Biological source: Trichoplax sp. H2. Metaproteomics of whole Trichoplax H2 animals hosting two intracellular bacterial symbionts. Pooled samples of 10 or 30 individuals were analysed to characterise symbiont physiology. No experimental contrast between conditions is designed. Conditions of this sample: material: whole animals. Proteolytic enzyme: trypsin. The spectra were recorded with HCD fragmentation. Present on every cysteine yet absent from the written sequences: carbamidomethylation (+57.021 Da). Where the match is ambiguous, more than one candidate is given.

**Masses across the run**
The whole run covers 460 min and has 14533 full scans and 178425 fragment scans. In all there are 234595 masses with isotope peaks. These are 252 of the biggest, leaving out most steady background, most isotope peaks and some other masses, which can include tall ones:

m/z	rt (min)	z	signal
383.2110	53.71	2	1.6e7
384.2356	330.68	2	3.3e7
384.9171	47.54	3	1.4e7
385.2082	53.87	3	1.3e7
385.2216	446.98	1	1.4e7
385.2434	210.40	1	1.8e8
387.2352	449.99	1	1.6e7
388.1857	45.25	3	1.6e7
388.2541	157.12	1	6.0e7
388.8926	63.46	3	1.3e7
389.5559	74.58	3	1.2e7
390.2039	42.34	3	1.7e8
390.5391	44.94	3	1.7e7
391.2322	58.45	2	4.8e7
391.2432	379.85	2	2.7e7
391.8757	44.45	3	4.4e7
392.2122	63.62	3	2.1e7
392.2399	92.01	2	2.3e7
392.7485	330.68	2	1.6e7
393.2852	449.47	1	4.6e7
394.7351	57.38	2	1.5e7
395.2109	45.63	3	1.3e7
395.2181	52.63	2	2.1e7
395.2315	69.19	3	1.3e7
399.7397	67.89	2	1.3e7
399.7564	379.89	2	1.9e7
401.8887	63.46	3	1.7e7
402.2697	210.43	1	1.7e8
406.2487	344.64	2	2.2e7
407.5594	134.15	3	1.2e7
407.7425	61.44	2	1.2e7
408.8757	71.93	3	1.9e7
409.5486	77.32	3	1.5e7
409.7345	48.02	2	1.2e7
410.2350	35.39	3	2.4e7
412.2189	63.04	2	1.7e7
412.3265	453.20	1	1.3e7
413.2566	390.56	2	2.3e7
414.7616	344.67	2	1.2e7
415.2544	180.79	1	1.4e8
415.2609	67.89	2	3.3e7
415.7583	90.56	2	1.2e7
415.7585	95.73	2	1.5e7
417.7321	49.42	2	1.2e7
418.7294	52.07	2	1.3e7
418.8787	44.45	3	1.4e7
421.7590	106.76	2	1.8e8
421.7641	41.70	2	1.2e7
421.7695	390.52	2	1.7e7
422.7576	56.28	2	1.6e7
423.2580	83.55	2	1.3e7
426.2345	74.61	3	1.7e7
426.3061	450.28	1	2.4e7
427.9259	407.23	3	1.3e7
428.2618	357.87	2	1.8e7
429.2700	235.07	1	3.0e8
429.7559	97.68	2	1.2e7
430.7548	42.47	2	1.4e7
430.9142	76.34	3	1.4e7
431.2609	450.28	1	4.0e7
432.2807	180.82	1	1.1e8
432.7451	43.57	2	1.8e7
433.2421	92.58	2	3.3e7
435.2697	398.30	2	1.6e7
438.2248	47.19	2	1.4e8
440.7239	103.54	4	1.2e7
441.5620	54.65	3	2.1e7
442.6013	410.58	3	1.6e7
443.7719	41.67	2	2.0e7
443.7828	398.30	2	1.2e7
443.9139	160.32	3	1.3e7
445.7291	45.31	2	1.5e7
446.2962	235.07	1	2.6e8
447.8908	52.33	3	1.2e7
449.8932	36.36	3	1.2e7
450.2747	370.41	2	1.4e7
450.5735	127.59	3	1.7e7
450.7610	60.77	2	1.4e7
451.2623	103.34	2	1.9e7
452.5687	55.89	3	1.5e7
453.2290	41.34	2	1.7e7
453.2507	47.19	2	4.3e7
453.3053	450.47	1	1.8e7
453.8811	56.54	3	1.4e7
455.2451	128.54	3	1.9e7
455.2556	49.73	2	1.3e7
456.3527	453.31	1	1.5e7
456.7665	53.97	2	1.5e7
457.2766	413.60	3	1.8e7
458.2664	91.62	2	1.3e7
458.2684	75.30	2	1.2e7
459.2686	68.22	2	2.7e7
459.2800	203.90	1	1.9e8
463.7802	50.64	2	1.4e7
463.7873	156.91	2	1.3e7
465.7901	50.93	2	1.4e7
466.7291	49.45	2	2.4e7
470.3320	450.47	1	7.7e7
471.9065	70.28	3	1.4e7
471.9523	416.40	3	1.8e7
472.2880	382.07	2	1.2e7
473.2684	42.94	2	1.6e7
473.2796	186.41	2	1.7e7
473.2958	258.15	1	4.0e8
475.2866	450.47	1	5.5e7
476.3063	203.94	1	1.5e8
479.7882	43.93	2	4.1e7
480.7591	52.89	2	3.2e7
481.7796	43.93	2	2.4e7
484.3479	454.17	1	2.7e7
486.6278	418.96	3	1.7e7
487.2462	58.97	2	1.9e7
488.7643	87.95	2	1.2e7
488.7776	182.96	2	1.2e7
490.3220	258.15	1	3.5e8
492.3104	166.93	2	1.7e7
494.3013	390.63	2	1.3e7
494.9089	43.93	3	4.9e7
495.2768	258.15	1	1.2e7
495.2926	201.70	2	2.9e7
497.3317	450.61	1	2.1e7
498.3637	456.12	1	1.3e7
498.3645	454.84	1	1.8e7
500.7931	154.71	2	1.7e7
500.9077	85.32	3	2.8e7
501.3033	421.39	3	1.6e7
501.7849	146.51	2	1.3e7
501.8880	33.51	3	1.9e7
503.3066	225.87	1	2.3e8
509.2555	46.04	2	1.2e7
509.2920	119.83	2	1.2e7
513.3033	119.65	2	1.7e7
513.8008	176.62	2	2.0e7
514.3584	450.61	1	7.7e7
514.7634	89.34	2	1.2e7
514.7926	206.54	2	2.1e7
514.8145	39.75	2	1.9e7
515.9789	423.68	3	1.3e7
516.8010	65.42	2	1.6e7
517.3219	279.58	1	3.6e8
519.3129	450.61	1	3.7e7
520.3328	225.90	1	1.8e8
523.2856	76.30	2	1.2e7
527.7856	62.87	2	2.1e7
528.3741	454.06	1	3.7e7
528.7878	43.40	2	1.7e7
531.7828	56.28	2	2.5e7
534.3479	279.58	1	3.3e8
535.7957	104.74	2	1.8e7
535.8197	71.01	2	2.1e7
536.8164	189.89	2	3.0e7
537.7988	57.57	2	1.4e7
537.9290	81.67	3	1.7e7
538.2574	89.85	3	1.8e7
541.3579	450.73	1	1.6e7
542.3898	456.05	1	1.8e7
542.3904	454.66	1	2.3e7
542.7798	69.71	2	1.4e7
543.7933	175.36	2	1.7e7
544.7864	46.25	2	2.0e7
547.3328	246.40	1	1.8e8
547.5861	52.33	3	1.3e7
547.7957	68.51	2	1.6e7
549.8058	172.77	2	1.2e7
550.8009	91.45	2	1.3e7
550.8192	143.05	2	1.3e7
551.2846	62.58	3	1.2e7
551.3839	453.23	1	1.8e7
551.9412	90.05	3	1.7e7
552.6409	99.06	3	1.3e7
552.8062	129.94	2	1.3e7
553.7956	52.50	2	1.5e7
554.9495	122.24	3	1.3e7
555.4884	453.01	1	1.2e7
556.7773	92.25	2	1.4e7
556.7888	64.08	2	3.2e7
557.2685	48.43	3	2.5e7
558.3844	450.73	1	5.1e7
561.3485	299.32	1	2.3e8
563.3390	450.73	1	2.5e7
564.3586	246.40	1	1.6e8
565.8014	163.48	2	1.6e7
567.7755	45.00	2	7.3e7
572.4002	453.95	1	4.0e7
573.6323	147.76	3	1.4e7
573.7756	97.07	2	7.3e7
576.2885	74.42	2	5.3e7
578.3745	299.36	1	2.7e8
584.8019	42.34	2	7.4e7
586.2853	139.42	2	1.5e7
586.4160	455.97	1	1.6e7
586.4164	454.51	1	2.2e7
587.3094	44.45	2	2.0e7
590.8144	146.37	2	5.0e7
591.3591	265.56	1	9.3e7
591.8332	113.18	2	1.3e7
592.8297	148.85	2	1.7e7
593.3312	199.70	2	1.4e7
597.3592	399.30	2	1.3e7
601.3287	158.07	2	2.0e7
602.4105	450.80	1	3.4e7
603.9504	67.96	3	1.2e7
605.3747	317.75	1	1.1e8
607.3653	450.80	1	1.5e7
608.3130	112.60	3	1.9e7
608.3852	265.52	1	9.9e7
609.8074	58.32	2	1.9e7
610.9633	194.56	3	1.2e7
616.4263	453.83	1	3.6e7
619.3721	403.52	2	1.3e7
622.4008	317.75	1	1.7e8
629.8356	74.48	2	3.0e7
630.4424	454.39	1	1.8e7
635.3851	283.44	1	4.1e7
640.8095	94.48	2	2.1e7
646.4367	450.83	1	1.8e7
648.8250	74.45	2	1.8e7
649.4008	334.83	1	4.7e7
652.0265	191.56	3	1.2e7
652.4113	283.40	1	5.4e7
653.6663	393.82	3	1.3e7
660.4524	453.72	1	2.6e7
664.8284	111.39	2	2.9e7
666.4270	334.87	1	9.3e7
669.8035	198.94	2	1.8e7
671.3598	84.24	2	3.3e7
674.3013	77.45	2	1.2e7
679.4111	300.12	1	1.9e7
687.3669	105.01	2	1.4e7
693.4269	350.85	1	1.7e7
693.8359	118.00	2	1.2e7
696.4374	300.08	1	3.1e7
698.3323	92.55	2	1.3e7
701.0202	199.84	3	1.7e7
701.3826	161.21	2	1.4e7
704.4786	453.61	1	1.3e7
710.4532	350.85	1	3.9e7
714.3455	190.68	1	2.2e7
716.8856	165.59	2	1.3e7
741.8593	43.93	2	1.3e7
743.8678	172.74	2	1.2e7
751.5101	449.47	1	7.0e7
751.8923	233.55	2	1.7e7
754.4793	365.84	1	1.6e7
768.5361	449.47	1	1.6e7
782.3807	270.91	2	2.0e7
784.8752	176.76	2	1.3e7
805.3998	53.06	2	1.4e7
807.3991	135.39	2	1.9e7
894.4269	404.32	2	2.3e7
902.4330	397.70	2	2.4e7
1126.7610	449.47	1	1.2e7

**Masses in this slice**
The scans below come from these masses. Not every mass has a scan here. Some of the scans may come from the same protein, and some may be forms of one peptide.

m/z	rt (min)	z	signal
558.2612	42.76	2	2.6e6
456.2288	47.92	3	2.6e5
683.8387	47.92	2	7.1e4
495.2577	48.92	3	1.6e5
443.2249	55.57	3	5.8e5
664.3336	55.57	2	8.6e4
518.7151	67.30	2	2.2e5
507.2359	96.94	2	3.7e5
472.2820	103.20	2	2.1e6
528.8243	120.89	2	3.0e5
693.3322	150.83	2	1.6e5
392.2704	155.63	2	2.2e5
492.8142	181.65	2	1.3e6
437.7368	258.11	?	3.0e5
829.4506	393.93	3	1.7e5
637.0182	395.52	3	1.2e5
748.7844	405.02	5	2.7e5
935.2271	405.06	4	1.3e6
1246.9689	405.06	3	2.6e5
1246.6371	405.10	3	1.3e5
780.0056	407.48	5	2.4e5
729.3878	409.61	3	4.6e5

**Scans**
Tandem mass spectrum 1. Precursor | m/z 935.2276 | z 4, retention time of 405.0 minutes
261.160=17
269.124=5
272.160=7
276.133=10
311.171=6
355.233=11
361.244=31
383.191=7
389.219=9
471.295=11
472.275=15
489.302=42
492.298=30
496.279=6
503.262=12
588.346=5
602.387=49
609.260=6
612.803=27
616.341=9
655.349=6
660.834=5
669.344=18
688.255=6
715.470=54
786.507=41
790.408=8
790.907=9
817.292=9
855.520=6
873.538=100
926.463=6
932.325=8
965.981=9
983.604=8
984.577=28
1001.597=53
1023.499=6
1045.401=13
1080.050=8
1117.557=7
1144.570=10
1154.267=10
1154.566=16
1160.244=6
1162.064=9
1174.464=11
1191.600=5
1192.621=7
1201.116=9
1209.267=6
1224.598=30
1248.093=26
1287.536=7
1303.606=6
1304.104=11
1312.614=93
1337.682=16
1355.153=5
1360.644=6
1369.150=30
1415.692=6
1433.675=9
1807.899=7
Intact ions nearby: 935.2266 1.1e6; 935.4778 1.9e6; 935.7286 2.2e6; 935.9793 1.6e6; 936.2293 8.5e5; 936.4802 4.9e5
Assignments: 261.16 [b2], 272.16 [SAL internal], 276.13 [FQ internal], 355.23 [LLQ internal], 361.24 [y3], 389.22 [b3], 471.30 [y4-H2O], 472.28 [y4-NH3], 489.30 [y4], 492.30 [y9-H2O²⁺], 503.26 [b4], 588.35 [a5], 602.39 [y5], 612.80 [b11²⁺], 616.34 [b5], 655.35 [b6-H2O], 660.83 [b12-NH3²⁺], 669.34 [b12²⁺], 715.47 [y6], 786.51 [y7], 790.41 [b14²⁺], 790.91 [b14²⁺ 13C], 855.52 [y8-H2O], 873.54 [y8], 965.98 [y17²⁺], 984.58 [y9-NH3], 1001.60 [y9], 1023.50 [y18²⁺], 1080.05 [y19²⁺], 1144.57 [y20²⁺], 1162.06 [b20²⁺], 1201.12 [y21²⁺], 1224.60 [b11], 1248.09 [b22²⁺], 1303.61 [b23-H2O²⁺], 1304.10 [b23-NH3²⁺], 1312.61 [b23²⁺], 1337.68 [b12], 1360.64 [b24-NH3²⁺], 1369.15 [b24²⁺], 1807.90 [b16]
Putative peptide: IFQNIGVHDAEILELDERDDGDEIQSALLQLTK, 0.99
Source protein: Glutaredoxin domain-containing protein (TRIADDRAFT_25696, B3RWG2, Trichoplax adhaerens)

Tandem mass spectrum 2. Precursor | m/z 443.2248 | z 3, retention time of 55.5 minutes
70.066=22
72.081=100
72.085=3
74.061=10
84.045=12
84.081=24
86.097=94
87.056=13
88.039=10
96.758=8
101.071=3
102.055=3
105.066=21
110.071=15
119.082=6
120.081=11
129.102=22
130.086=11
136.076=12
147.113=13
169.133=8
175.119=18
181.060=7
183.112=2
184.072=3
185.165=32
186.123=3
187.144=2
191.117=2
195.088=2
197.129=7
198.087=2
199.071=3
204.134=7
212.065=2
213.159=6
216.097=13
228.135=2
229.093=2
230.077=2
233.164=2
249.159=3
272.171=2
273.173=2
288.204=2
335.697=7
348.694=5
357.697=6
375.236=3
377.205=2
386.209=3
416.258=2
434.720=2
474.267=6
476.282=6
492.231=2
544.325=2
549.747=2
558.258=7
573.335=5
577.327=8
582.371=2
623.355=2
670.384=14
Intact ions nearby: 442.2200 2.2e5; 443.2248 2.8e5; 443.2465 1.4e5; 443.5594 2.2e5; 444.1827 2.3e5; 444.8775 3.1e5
Assignments: 72.08 [imm. V], 74.06 [imm. T], 86.10 [imm. L/I], 87.06 [imm. N], 88.04 [imm. D], 110.07 [imm. H], 175.12 [y1], 185.17 [a2], 195.09 [GH internal], 213.16 [b2], 228.14 [LN internal], 230.08 [ND internal], 288.20 [y2], 348.69 [y6-H2O²⁺], 357.70 [y6²⁺], 375.24 [y3], 377.21 [y7-H2O²⁺], 386.21 [y7²⁺], 434.72 [y8-H2O²⁺], 476.28 [y4], 492.23 [y9-H2O²⁺], 549.75 [y10-NH3²⁺], 558.26 [y10²⁺], 577.33 [y5]
Putative peptide: VLNDDGHTTSIR, 0.99
Source protein: DnaJ homolog subfamily B member 13 (TRIADDRAFT_25148, B3RYC3, Trichoplax adhaerens)

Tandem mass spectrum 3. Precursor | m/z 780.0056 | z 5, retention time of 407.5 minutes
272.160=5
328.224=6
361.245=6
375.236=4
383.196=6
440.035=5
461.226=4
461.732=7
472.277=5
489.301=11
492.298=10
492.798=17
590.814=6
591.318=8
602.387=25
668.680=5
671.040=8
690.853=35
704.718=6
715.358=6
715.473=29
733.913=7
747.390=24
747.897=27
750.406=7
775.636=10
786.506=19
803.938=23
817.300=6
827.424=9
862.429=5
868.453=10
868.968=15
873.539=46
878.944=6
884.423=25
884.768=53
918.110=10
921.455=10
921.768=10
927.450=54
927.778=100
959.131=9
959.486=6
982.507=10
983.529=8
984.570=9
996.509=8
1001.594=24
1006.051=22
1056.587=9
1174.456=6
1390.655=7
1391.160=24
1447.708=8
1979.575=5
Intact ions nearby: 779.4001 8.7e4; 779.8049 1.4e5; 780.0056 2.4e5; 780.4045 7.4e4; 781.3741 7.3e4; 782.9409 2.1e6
Assignments: 272.16 [SAL internal], 361.25 [y3], 472.28 [y4-NH3], 489.30 [y4], 492.30 [y9-H2O²⁺], 492.80 [y9-NH3²⁺], 590.81 [b10²⁺], 591.32 [b10²⁺ 13C], 602.39 [y5], 690.85 [b12²⁺], 715.47 [y6], 747.39 [b13²⁺], 747.90 [b13²⁺ 13C], 750.41 [b19³⁺], 786.51 [y7], 803.94 [b14²⁺], 868.45 [b15²⁺], 873.54 [y8], 884.42 [b23³⁺], 927.45 [b24³⁺], 927.78 [b24³⁺ 13C], 982.51 [b17²⁺], 984.57 [y9-NH3], 1001.59 [y9], 1390.66 [b24²⁺], 1391.16 [b24²⁺ 13C]
Putative peptide: RIFQNIGVHDAEILELDERDDGDEIQSALLQLTK selected as M+2, 0.90
Source protein: Glutaredoxin domain-containing protein (TRIADDRAFT_25696, B3RWG2, Trichoplax adhaerens)

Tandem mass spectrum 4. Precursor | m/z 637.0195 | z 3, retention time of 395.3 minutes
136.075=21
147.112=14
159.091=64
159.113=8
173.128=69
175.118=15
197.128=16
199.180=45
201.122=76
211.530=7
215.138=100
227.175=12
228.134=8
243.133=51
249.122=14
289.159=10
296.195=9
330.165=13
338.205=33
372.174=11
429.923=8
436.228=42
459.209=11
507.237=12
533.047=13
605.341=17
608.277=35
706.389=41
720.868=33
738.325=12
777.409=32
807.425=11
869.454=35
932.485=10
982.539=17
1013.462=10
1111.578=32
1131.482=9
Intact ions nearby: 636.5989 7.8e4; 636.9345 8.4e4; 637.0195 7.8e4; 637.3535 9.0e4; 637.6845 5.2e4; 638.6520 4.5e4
Assignments: 136.08 [imm. Y], 147.11 [y1], 173.13 [LS-CO internal], 199.18 [LL-CO internal], 201.12 [LS internal], 215.14 [a2], 227.18 [LL internal], 243.13 [b2], 330.17 [SLE internal], 338.21 [b3-H2O], 372.17 [LEE internal], 459.21 [SLEE internal], 605.34 [y5], 706.39 [y6], 720.87 [y12²⁺], 777.41 [y13²⁺], 869.45 [y7], 982.54 [y8], 1111.58 [y9]
Putative peptide: ELLLSLEELYTGCIKK, 0.99
Source protein: DnaJ homolog subfamily B member 13 (TRIADDRAFT_25148, B3RYC3, Trichoplax adhaerens)

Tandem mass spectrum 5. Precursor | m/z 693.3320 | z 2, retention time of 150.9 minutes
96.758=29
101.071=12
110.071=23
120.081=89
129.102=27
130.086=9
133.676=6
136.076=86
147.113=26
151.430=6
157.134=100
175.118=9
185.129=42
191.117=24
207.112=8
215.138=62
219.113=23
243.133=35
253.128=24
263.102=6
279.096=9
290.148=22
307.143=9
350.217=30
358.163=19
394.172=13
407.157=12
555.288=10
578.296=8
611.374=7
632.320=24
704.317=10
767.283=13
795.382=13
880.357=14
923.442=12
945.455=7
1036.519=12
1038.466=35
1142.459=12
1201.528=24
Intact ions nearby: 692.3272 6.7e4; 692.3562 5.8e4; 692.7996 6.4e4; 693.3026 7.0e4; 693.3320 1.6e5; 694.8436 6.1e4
Assignments: 101.07 [imm. Q], 129.10 [y1-H2O], 130.09 [y1-NH3], 136.08 [imm. Y], 147.11 [y1], 157.13 [a2], 185.13 [b2], 632.32 [y6], 795.38 [y7], 923.44 [y8], 1038.47 [y9], 1201.53 [y10]
Putative peptide: AIYDQYGEEGLK, 0.99
Source protein: DnaJ homolog subfamily B member 13 (TRIADDRAFT_25148, B3RYC3, Trichoplax adhaerens)

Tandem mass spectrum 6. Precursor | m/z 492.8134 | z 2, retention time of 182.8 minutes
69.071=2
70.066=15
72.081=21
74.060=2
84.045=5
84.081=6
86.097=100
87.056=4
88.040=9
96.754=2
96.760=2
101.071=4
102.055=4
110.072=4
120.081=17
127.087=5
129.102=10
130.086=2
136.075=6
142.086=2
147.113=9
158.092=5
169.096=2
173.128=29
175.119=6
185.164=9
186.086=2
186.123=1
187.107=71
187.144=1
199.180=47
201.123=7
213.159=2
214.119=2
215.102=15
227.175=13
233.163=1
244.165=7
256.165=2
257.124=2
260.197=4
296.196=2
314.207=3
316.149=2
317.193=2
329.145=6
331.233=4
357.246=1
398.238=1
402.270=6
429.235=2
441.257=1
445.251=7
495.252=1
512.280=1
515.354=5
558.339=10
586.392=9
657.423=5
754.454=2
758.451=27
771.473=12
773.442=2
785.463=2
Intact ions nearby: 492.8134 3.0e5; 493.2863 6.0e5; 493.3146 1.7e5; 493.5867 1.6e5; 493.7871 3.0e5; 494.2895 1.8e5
Assignments: 84.05 [imm. Q-NH3], 86.10 [imm. L/I], 101.07 [imm. Q], 158.09 [y1-NH3], 175.12 [y1], 199.18 [a2], 227.18 [b2], 296.20 [b3-H2O], 314.21 [b3], 317.19 [y3], 445.25 [y4], 558.34 [y5], 758.45 [y7]
Putative peptide: LISLIQAAR, 0.99
Source protein: Glutaredoxin domain-containing protein (TRIADDRAFT_25696, B3RWG2, Trichoplax adhaerens)
Probably mixed in: DVNAAIAALK, charge 2, m/z 493.29; its peaks: 147.11 [y1], 215.10 [b2], 260.20 [y2], 329.15 [b3], 331.23 [y3], 402.27 [y4], 515.35 [y5], 586.39 [y6], 771.47 [y8]

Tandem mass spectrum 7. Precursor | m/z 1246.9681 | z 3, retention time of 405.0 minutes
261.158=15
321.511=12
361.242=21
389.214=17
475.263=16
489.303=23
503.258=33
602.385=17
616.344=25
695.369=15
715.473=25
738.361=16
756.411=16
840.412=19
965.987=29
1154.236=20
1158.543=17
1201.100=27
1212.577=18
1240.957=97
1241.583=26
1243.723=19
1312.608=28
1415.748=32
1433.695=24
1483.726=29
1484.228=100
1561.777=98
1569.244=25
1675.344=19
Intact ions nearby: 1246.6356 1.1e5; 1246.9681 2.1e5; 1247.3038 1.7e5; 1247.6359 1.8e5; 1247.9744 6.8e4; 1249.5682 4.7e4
Assignments: 261.16 [b2], 361.24 [y3], 389.21 [b3], 475.26 [a4], 489.30 [y4], 503.26 [b4], 602.39 [y5], 616.34 [b5], 715.47 [y6], 965.99 [y17²⁺], 1201.10 [y21²⁺], 1240.96 [precursor-NH3³⁺], 1243.72 [y11], 1312.61 [b23²⁺], 1415.75 [y13], 1483.73 [y26²⁺], 1484.23 [y26²⁺ 13C], 1561.78 [y28²⁺], 1675.34 [y30²⁺]
Putative peptide: IFQNIGVHDAEILELDERDDGDEIQSALLQLTK selected as M+1, 0.90
Source protein: Glutaredoxin domain-containing protein (TRIADDRAFT_25696, B3RWG2, Trichoplax adhaerens)

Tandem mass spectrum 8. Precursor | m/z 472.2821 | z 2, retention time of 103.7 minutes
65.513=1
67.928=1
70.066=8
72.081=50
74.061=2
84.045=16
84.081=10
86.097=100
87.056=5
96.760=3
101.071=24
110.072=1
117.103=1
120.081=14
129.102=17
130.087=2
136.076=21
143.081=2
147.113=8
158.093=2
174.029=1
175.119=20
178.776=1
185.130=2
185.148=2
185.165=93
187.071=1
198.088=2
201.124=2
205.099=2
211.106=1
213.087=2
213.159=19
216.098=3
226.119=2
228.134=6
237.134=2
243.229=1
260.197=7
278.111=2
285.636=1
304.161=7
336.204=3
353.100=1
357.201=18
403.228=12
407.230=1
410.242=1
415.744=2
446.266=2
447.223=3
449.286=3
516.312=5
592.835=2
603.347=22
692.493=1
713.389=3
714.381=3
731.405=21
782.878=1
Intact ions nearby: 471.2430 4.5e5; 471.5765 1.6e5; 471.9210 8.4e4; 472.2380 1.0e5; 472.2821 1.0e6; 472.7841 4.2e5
Assignments: 72.08 [imm. V], 84.05 [imm. E-H2O], 86.10 [imm. L/I], 101.07 [imm. Q], 158.09 [y1-NH3], 175.12 [y1], 185.17 [a2], 198.09 [QS-H2O internal], 201.12 [SL internal], 213.16 [b2], 216.10 [QS internal], 228.13 [VQ internal], 304.16 [y2], 357.20 [y6-H2O²⁺], 403.23 [y3], 407.23 [y7-NH3²⁺], 410.24 [b4-H2O], 415.74 [y7²⁺], 516.31 [y4], 603.35 [y5], 713.39 [y6-H2O], 714.38 [y6-NH3], 731.41 [y6]
Putative peptide: LVQSLVER, 0.99
Source protein: Glutaredoxin domain-containing protein (TRIADDRAFT_25696, B3RWG2, Trichoplax adhaerens)

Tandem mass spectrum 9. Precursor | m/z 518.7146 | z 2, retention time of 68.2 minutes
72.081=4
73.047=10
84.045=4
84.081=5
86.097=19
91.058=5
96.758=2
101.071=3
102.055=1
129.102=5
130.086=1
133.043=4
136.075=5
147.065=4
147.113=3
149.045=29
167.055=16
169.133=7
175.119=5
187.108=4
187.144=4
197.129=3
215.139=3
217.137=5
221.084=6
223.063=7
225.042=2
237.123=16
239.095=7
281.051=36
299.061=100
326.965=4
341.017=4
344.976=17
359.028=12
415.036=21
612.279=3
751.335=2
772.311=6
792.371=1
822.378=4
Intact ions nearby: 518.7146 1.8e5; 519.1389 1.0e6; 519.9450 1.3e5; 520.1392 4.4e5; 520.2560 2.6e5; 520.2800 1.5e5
Assignments: 84.08 [imm. K-NH3], 129.10 [y1-H2O], 130.09 [y1-NH3], 133.04 [imm. C(cam)], 136.08 [imm. Y], 147.11 [y1], 237.12 [a2], 612.28 [y5], 772.31 [y6]
Putative peptide: TYCGFCTK, 0.90
Source protein: Glutaredoxin domain-containing protein (TRIADDRAFT_25696, B3RWG2, Trichoplax adhaerens)

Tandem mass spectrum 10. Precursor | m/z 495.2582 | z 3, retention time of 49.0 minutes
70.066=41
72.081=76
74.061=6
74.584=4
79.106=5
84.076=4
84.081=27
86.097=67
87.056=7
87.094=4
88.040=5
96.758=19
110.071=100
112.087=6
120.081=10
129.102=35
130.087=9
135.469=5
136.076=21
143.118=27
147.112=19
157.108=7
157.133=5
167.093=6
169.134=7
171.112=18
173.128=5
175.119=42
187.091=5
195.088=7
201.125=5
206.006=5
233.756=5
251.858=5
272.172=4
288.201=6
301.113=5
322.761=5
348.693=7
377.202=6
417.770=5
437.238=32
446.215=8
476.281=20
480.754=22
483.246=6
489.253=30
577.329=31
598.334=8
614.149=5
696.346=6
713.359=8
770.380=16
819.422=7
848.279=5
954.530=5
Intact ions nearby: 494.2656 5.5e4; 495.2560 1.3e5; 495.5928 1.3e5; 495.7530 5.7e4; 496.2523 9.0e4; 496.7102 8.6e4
Compared with scan 2, the neutral mass is about 156.10 Da heavier. Recurring here: that scan's y1, y2, y4 and y5.
Assignments: 72.08 [imm. V], 74.06 [imm. T], 86.10 [imm. L/I], 87.06 [imm. N], 88.04 [imm. D], 110.07 [imm. H], 112.09 [imm. R-NH3], 120.08 [b2-NH3²⁺], 157.11 [y1-H2O], 167.09 [GH-CO internal], 173.13 [SI-CO internal], 175.12 [y1], 195.09 [GH internal], 201.13 [SI internal], 288.20 [y2], 348.69 [y6-H2O²⁺], 377.20 [y7-H2O²⁺], 476.28 [y4], 489.25 [precursor-H2O³⁺], 577.33 [y5], 598.33 [b5], 713.36 [b6], 770.38 [b7]
Putative peptide: RVLNDDGHTTSIR, 0.99
Source protein: DnaJ homolog subfamily B member 13 (TRIADDRAFT_25148, B3RYC3, Trichoplax adhaerens)

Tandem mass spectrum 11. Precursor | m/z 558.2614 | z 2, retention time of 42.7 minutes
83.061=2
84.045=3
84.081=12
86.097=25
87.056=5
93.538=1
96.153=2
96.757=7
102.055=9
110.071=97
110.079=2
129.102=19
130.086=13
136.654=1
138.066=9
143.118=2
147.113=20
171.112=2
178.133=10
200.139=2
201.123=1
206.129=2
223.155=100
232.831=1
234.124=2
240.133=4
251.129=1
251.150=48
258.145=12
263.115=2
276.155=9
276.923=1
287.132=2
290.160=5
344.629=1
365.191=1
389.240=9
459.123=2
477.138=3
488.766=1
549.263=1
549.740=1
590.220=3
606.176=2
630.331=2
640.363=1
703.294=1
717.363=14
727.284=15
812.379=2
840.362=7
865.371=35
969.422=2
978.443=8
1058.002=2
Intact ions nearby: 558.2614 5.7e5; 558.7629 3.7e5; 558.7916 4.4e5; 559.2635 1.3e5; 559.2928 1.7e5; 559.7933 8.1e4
Assignments: 84.05 [imm. E-H2O], 84.08 [imm. K-NH3], 86.10 [imm. L/I], 102.06 [imm. E], 110.07 [imm. H], 129.10 [y1-H2O], 130.09 [y1-NH3], 143.12 [IG-CO internal], 147.11 [y1], 171.11 [IG internal], 223.16 [a2], 251.15 [b2], 258.15 [y2-H2O], 263.12 [b5²⁺], 276.16 [y2], 290.16 [b3-H2O], 365.19 [b4], 389.24 [y3], 549.26 [precursor-H2O²⁺], 549.74 [precursor-NH3²⁺], 727.28 [b7], 840.36 [b8], 865.37 [y8], 969.42 [b9], 978.44 [y9]
Putative peptide: HIGGCSDIEK, 0.99
Source protein: Glutaredoxin domain-containing protein (TRIADDRAFT_25696, B3RWG2, Trichoplax adhaerens)

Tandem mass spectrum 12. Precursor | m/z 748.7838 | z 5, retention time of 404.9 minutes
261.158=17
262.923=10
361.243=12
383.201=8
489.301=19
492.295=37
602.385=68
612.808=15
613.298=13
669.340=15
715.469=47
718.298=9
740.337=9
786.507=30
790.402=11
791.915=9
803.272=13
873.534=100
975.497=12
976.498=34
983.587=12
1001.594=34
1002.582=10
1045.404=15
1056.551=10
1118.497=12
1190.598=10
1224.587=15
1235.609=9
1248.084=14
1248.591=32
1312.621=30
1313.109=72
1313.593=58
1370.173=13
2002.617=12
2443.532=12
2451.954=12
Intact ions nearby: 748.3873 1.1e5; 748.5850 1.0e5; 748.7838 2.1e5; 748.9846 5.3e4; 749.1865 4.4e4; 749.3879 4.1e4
Assignments: 261.16 [b2], 361.24 [y3], 489.30 [y4], 492.30 [y9-H2O²⁺], 602.39 [y5], 612.81 [b11²⁺], 669.34 [b12²⁺], 715.47 [y6], 786.51 [y7], 790.40 [b14²⁺], 873.53 [y8], 983.59 [y9-H2O], 1001.59 [y9], 1224.59 [b11], 1248.08 [b22²⁺], 1248.59 [b22²⁺ 13C], 1312.62 [b23²⁺]
Putative peptide: IFQNIGVHDAEILELDERDDGDEIQSALLQLTK selected as M+2, 0.90
Source protein: Glutaredoxin domain-containing protein (TRIADDRAFT_25696, B3RWG2, Trichoplax adhaerens)

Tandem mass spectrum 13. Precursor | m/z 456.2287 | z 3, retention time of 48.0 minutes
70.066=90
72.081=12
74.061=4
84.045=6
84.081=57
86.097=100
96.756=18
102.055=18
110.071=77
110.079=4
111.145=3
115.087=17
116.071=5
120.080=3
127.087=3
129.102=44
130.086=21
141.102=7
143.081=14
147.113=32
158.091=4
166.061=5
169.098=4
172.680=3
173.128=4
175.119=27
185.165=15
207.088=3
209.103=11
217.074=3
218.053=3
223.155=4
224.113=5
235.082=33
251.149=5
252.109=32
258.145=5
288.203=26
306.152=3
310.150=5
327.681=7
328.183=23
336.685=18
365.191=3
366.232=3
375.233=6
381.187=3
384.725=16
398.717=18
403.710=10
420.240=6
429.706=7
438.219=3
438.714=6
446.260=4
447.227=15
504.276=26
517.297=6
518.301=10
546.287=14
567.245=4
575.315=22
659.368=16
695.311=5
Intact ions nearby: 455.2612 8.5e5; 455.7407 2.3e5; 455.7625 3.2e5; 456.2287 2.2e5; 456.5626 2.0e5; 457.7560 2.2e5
Assignments: 70.07 [imm. P], 74.06 [a1], 84.05 [imm. E-H2O], 86.10 [imm. L/I], 102.06 [imm. E], 110.07 [imm. H], 141.10 [PA-CO internal], 158.09 [y1-NH3], 169.10 [PA internal], 175.12 [y1], 209.10 [AH internal], 288.20 [y2], 310.15 [b3], 327.68 [y6-H2O²⁺], 336.69 [y6²⁺], 375.23 [y3], 381.19 [b4], 504.28 [y4], 567.25 [b6], 575.32 [y5], 695.31 [b8]
Putative peptide: TAHAGEAGPAESIR, 0.99
Source protein: adenosine deaminase (TRIADDRAFT_61079, B3S9Z4, Trichoplax adhaerens)

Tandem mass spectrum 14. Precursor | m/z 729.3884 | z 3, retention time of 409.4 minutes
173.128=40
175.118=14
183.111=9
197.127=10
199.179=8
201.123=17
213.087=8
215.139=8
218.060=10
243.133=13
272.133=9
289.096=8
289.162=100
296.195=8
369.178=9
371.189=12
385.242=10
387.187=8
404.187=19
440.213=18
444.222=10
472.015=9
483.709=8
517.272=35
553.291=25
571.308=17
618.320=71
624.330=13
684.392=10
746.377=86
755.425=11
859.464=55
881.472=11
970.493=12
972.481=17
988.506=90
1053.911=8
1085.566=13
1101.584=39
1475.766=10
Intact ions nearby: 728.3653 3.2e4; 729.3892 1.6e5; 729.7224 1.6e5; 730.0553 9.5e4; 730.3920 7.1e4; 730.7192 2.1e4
Assignments: 173.13 [a2], 175.12 [y1], 183.11 [b2-H2O], 197.13 [TL-H2O internal], 201.12 [b2], 215.14 [TL internal], 218.06 [GC internal], 243.13 [IE internal], 272.13 [y2-NH3], 289.10 [AGC internal], 289.16 [y2], 296.20 [b3-H2O], 371.19 [EIQ internal], 385.24 [b4], 387.19 [SLAD internal], 404.19 [y3], 517.27 [y4], 553.29 [b6-H2O], 571.31 [b6], 618.32 [y5], 684.39 [b7], 746.38 [y6], 755.43 [b8], 859.46 [y7], 970.49 [y8-H2O], 972.48 [b10], 988.51 [y8], 1085.57 [b11], 1101.58 [y9]
Putative peptide: ISLADALAGCLIEIQTLDNR, 0.99
Source protein: DnaJ homolog subfamily B member 13 (TRIADDRAFT_25148, B3RYC3, Trichoplax adhaerens)

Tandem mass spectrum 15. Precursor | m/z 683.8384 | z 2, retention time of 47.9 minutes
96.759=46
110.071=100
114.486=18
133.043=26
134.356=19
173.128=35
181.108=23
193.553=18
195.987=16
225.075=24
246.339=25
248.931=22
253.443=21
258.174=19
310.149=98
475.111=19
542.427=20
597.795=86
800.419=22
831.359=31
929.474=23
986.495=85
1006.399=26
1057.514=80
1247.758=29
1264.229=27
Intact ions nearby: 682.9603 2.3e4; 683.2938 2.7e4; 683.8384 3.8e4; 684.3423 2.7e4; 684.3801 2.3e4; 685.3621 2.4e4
Assignments: 110.07 [imm. H], 310.15 [b3], 597.80 [y12²⁺], 800.42 [y8], 929.47 [y9], 986.50 [y10], 1057.51 [y11]
Putative peptide: TAHAGEAGPAESIR, 0.90
Source protein: adenosine deaminase (TRIADDRAFT_61079, B3S9Z4, Trichoplax adhaerens)

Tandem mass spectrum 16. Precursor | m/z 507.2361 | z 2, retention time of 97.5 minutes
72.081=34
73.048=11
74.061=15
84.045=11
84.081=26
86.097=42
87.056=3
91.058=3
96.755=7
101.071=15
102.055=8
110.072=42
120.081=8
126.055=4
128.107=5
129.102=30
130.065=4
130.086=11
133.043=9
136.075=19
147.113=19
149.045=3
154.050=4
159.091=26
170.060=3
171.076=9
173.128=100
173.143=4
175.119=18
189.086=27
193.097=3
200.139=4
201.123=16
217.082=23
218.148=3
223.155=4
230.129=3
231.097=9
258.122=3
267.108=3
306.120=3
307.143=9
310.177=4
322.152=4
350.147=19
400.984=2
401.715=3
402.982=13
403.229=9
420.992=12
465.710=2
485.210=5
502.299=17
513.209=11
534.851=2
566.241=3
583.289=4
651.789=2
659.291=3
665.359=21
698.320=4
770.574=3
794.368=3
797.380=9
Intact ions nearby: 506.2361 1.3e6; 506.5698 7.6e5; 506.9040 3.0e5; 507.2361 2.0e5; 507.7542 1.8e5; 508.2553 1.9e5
Assignments: 72.08 [imm. V], 84.05 [imm. E-H2O], 84.08 [imm. K-NH3], 86.10 [imm. L/I], 102.06 [imm. E], 129.10 [y1-H2O], 130.09 [y1-NH3], 133.04 [imm. C(cam)], 136.08 [imm. Y], 147.11 [y1], 189.09 [a2], 217.08 [b2], 310.18 [y2], 583.29 [y4], 698.32 [y5], 797.38 [y6]
Putative peptide: SEVDLCYK, 0.75; other, 0.25
Source protein: DnaJ homolog subfamily B member 13 (TRIADDRAFT_25148, B3RYC3, Trichoplax adhaerens), if the peptide is right

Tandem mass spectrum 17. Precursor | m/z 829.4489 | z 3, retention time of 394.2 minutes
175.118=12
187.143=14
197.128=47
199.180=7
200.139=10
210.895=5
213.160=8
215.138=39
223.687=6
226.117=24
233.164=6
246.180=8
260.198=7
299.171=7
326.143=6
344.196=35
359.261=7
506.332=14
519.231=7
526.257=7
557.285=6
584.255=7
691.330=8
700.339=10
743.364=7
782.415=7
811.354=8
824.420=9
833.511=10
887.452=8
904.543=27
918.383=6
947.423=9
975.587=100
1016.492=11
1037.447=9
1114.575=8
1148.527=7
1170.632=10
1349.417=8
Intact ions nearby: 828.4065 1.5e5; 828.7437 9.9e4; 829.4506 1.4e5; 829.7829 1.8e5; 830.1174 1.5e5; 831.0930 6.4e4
Assignments: 187.14 [a2], 197.13 [b2-H2O], 213.16 [IV internal], 215.14 [b2], 226.12 [PQ internal], 246.18 [y2], 299.17 [NIA internal], 326.14 [PNN internal], 344.20 [b3-H2O], 359.26 [y3], 506.33 [y4], 526.26 [PQKGD internal], 691.33 [b13-NH3²⁺], 833.51 [y7], 887.45 [b8], 904.54 [y8], 975.59 [y9], 1016.49 [b9], 1170.63 [b22²⁺]
Putative peptide: ITFPQKGDEGPNNIAADIVFIVK, 0.90
Source protein: DnaJ homolog subfamily B member 13 (TRIADDRAFT_25148, B3RYC3, Trichoplax adhaerens)

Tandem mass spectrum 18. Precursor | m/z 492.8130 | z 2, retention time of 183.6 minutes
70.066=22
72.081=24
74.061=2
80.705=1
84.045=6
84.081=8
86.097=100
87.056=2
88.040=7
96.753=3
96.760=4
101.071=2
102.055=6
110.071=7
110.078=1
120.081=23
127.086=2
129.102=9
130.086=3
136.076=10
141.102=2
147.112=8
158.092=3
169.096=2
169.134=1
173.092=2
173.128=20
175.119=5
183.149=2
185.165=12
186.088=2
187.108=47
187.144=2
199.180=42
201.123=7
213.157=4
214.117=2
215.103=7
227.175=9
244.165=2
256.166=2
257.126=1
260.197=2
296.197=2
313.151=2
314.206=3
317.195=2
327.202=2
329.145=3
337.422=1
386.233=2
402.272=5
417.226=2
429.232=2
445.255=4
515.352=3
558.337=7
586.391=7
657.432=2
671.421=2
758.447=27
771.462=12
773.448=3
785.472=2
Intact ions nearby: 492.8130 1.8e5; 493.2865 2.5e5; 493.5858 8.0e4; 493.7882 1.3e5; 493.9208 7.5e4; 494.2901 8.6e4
Same precursor as scan 6. The peaks in common include that scan's b2, b3, y1, y3, y4, y5 and y7.
Assignments: 84.05 [imm. Q-NH3], 86.10 [imm. L/I], 101.07 [imm. Q], 158.09 [y1-NH3], 175.12 [y1], 199.18 [a2], 227.18 [b2], 296.20 [b3-H2O], 314.21 [b3], 317.20 [y3], 445.26 [y4], 558.34 [y5], 671.42 [y6], 758.45 [y7]
Putative peptide: LISLIQAAR, 0.99
Source protein: Glutaredoxin domain-containing protein (TRIADDRAFT_25696, B3RWG2, Trichoplax adhaerens)
Probably mixed in: DVNAAIAALK, charge 2, m/z 493.29; its peaks: 147.11 [y1], 215.10 [b2], 260.20 [y2], 329.15 [b3], 402.27 [y4], 515.35 [y5], 586.39 [y6], 657.43 [y7]

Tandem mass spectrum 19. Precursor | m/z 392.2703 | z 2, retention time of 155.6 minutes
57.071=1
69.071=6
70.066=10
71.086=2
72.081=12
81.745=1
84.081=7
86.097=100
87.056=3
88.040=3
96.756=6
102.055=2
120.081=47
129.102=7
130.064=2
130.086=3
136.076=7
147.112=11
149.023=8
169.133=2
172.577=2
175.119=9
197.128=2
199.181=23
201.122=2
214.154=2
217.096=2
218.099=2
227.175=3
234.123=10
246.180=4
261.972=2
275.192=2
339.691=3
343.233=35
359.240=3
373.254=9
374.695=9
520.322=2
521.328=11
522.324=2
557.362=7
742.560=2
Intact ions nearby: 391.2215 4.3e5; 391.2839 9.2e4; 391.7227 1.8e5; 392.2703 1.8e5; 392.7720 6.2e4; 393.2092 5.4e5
Assignments: 70.07 [imm. P], 72.08 [imm. V], 84.08 [imm. K-NH3], 86.10 [imm. L/I], 129.10 [y1-H2O], 130.09 [y1-NH3], 147.11 [y1], 169.13 [PV-CO internal], 197.13 [PV internal], 199.18 [a2], 227.18 [b2], 246.18 [y2], 343.23 [y3], 557.36 [y5]
Putative peptide: ILTIPVK, 0.35; other, 0.65
Source protein: DnaJ homolog subfamily B member 13 (TRIADDRAFT_25148, B3RYC3, Trichoplax adhaerens), if the peptide is right

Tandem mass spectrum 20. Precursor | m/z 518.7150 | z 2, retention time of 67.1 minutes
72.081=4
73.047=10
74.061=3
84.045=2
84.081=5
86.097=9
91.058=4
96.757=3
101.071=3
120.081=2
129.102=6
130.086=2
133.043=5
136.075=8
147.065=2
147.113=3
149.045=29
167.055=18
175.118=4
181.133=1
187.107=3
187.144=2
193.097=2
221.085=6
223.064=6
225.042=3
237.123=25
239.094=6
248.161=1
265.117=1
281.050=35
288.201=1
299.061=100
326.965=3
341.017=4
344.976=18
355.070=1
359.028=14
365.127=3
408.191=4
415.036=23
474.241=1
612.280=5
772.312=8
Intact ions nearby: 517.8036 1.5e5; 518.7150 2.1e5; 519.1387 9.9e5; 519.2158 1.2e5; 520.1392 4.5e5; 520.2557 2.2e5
The same precursor as scan 9. Recurring here: that scan's y1, y5 and y6.
Assignments: 74.06 [a1], 84.08 [imm. K-NH3], 120.08 [imm. F], 129.10 [y1-H2O], 130.09 [y1-NH3], 133.04 [imm. C(cam)], 136.08 [imm. Y], 147.11 [y1], 237.12 [a2], 248.16 [y2], 265.12 [b2], 408.19 [y3], 612.28 [y5], 772.31 [y6]
Putative peptide: TYCGFCTK, 0.99
Source protein: Glutaredoxin domain-containing protein (TRIADDRAFT_25696, B3RWG2, Trichoplax adhaerens)

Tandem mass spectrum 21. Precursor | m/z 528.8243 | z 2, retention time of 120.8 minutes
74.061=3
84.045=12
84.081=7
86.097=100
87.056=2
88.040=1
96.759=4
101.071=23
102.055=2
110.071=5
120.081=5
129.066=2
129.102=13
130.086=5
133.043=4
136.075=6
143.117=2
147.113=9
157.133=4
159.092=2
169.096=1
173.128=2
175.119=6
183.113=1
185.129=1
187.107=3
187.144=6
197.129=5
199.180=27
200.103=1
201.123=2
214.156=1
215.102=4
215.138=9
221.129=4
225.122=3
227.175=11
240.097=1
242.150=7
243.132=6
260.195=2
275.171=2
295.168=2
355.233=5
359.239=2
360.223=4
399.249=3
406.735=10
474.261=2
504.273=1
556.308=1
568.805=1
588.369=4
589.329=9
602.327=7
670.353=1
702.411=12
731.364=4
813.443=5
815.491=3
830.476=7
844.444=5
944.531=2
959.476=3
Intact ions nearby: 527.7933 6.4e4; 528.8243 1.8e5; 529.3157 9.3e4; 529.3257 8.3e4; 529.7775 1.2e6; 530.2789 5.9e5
Assignments: 74.06 [imm. T], 84.05 [imm. Q-NH3], 84.08 [imm. K-NH3], 86.10 [imm. L/I], 87.06 [imm. N], 101.07 [imm. Q], 129.10 [y1-H2O], 130.09 [y1-NH3], 147.11 [y1], 187.14 [IT-CO internal], 197.13 [IT-H2O internal], 199.18 [a2], 214.16 [LQ-CO internal], 215.14 [IT internal], 227.18 [b2], 242.15 [LQ internal], 295.17 [y5²⁺], 355.23 [b3], 360.22 [y3], 406.74 [y7-H2O²⁺], 589.33 [y5], 702.41 [y6], 813.44 [y7-NH3], 830.48 [y7]
Putative peptide: ILQITQNVK, 0.98
Source protein: DnaJ homolog subfamily B member 13 (TRIADDRAFT_25148, B3RYC3, Trichoplax adhaerens)
Probably mixed in: VDLEQDAIR, charge 2, m/z 529.78; its peaks: 175.12 [y1], 215.10 [b2], 359.24 [y3], 602.33 [y5], 731.36 [y6], 959.48 [y8]

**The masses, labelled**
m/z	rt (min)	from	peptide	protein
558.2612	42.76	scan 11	HIGGCSDIEK	Glutaredoxin domain-containing protein (B3RWG2)
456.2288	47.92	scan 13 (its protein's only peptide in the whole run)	TAHAGEAGPAESIR	adenosine deaminase (B3S9Z4) (rests on one peptide)
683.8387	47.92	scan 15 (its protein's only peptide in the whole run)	TAHAGEAGPAESIR	adenosine deaminase (B3S9Z4) (rests on one peptide)
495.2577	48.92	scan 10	RVLNDDGHTTSIR	DnaJ homolog subfamily B member 13 (B3RYC3)
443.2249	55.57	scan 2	VLNDDGHTTSIR	DnaJ homolog subfamily B member 13 (B3RYC3)
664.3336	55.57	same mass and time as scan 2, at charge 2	VLNDDGHTTSIR	DnaJ homolog subfamily B member 13 (B3RYC3)
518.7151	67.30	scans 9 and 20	TYCGFCTK	Glutaredoxin domain-containing protein (B3RWG2)
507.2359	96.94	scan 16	SEVDLCYK (uncertain)	DnaJ homolog subfamily B member 13 (B3RYC3), if the peptide is right
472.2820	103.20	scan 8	LVQSLVER	Glutaredoxin domain-containing protein (B3RWG2)
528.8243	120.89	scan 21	ILQITQNVK	DnaJ homolog subfamily B member 13 (B3RYC3)
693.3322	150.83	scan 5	AIYDQYGEEGLK	DnaJ homolog subfamily B member 13 (B3RYC3)
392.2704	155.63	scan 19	ILTIPVK (only a guess)	DnaJ homolog subfamily B member 13 (B3RYC3), if the peptide is right
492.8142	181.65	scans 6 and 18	LISLIQAAR	Glutaredoxin domain-containing protein (B3RWG2)
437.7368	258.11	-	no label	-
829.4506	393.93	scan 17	ITFPQKGDEGPNNIAADIVFIVK	DnaJ homolog subfamily B member 13 (B3RYC3)
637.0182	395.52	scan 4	ELLLSLEELYTGCIKK	DnaJ homolog subfamily B member 13 (B3RYC3)
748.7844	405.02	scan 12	IFQNIGVHDAEILELDERDDGDEIQSALLQLTK selected as M+2	Glutaredoxin domain-containing protein (B3RWG2)
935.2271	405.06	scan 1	IFQNIGVHDAEILELDERDDGDEIQSALLQLTK	Glutaredoxin domain-containing protein (B3RWG2)
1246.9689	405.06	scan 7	IFQNIGVHDAEILELDERDDGDEIQSALLQLTK selected as M+1	Glutaredoxin domain-containing protein (B3RWG2)
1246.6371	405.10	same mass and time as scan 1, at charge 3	IFQNIGVHDAEILELDERDDGDEIQSALLQLTK	Glutaredoxin domain-containing protein (B3RWG2)
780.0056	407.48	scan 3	RIFQNIGVHDAEILELDERDDGDEIQSALLQLTK selected as M+2	Glutaredoxin domain-containing protein (B3RWG2)
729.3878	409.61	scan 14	ISLADALAGCLIEIQTLDNR	DnaJ homolog subfamily B member 13 (B3RYC3)

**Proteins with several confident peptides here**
- Scans 1, 3, 6, 7, 8, 9, 11, 12, 18 and 20: 6 peptides of Glutaredoxin domain-containing protein (TRIADDRAFT_25696, B3RWG2, Trichoplax adhaerens). These scans cover residues 9-16, 25-32, 35-68, 81-90 and 97-105 of its 106 residues.
- Scans 2, 4, 5, 10, 14, 17 and 21: 7 peptides of DnaJ homolog subfamily B member 13 (TRIADDRAFT_25148, B3RYC3, Trichoplax adhaerens). These scans cover residues 8-16, 62-73, 142-157, 163-175, 193-215 and 235-254 of its 314 residues. Scans 16 and 19 may belong here too.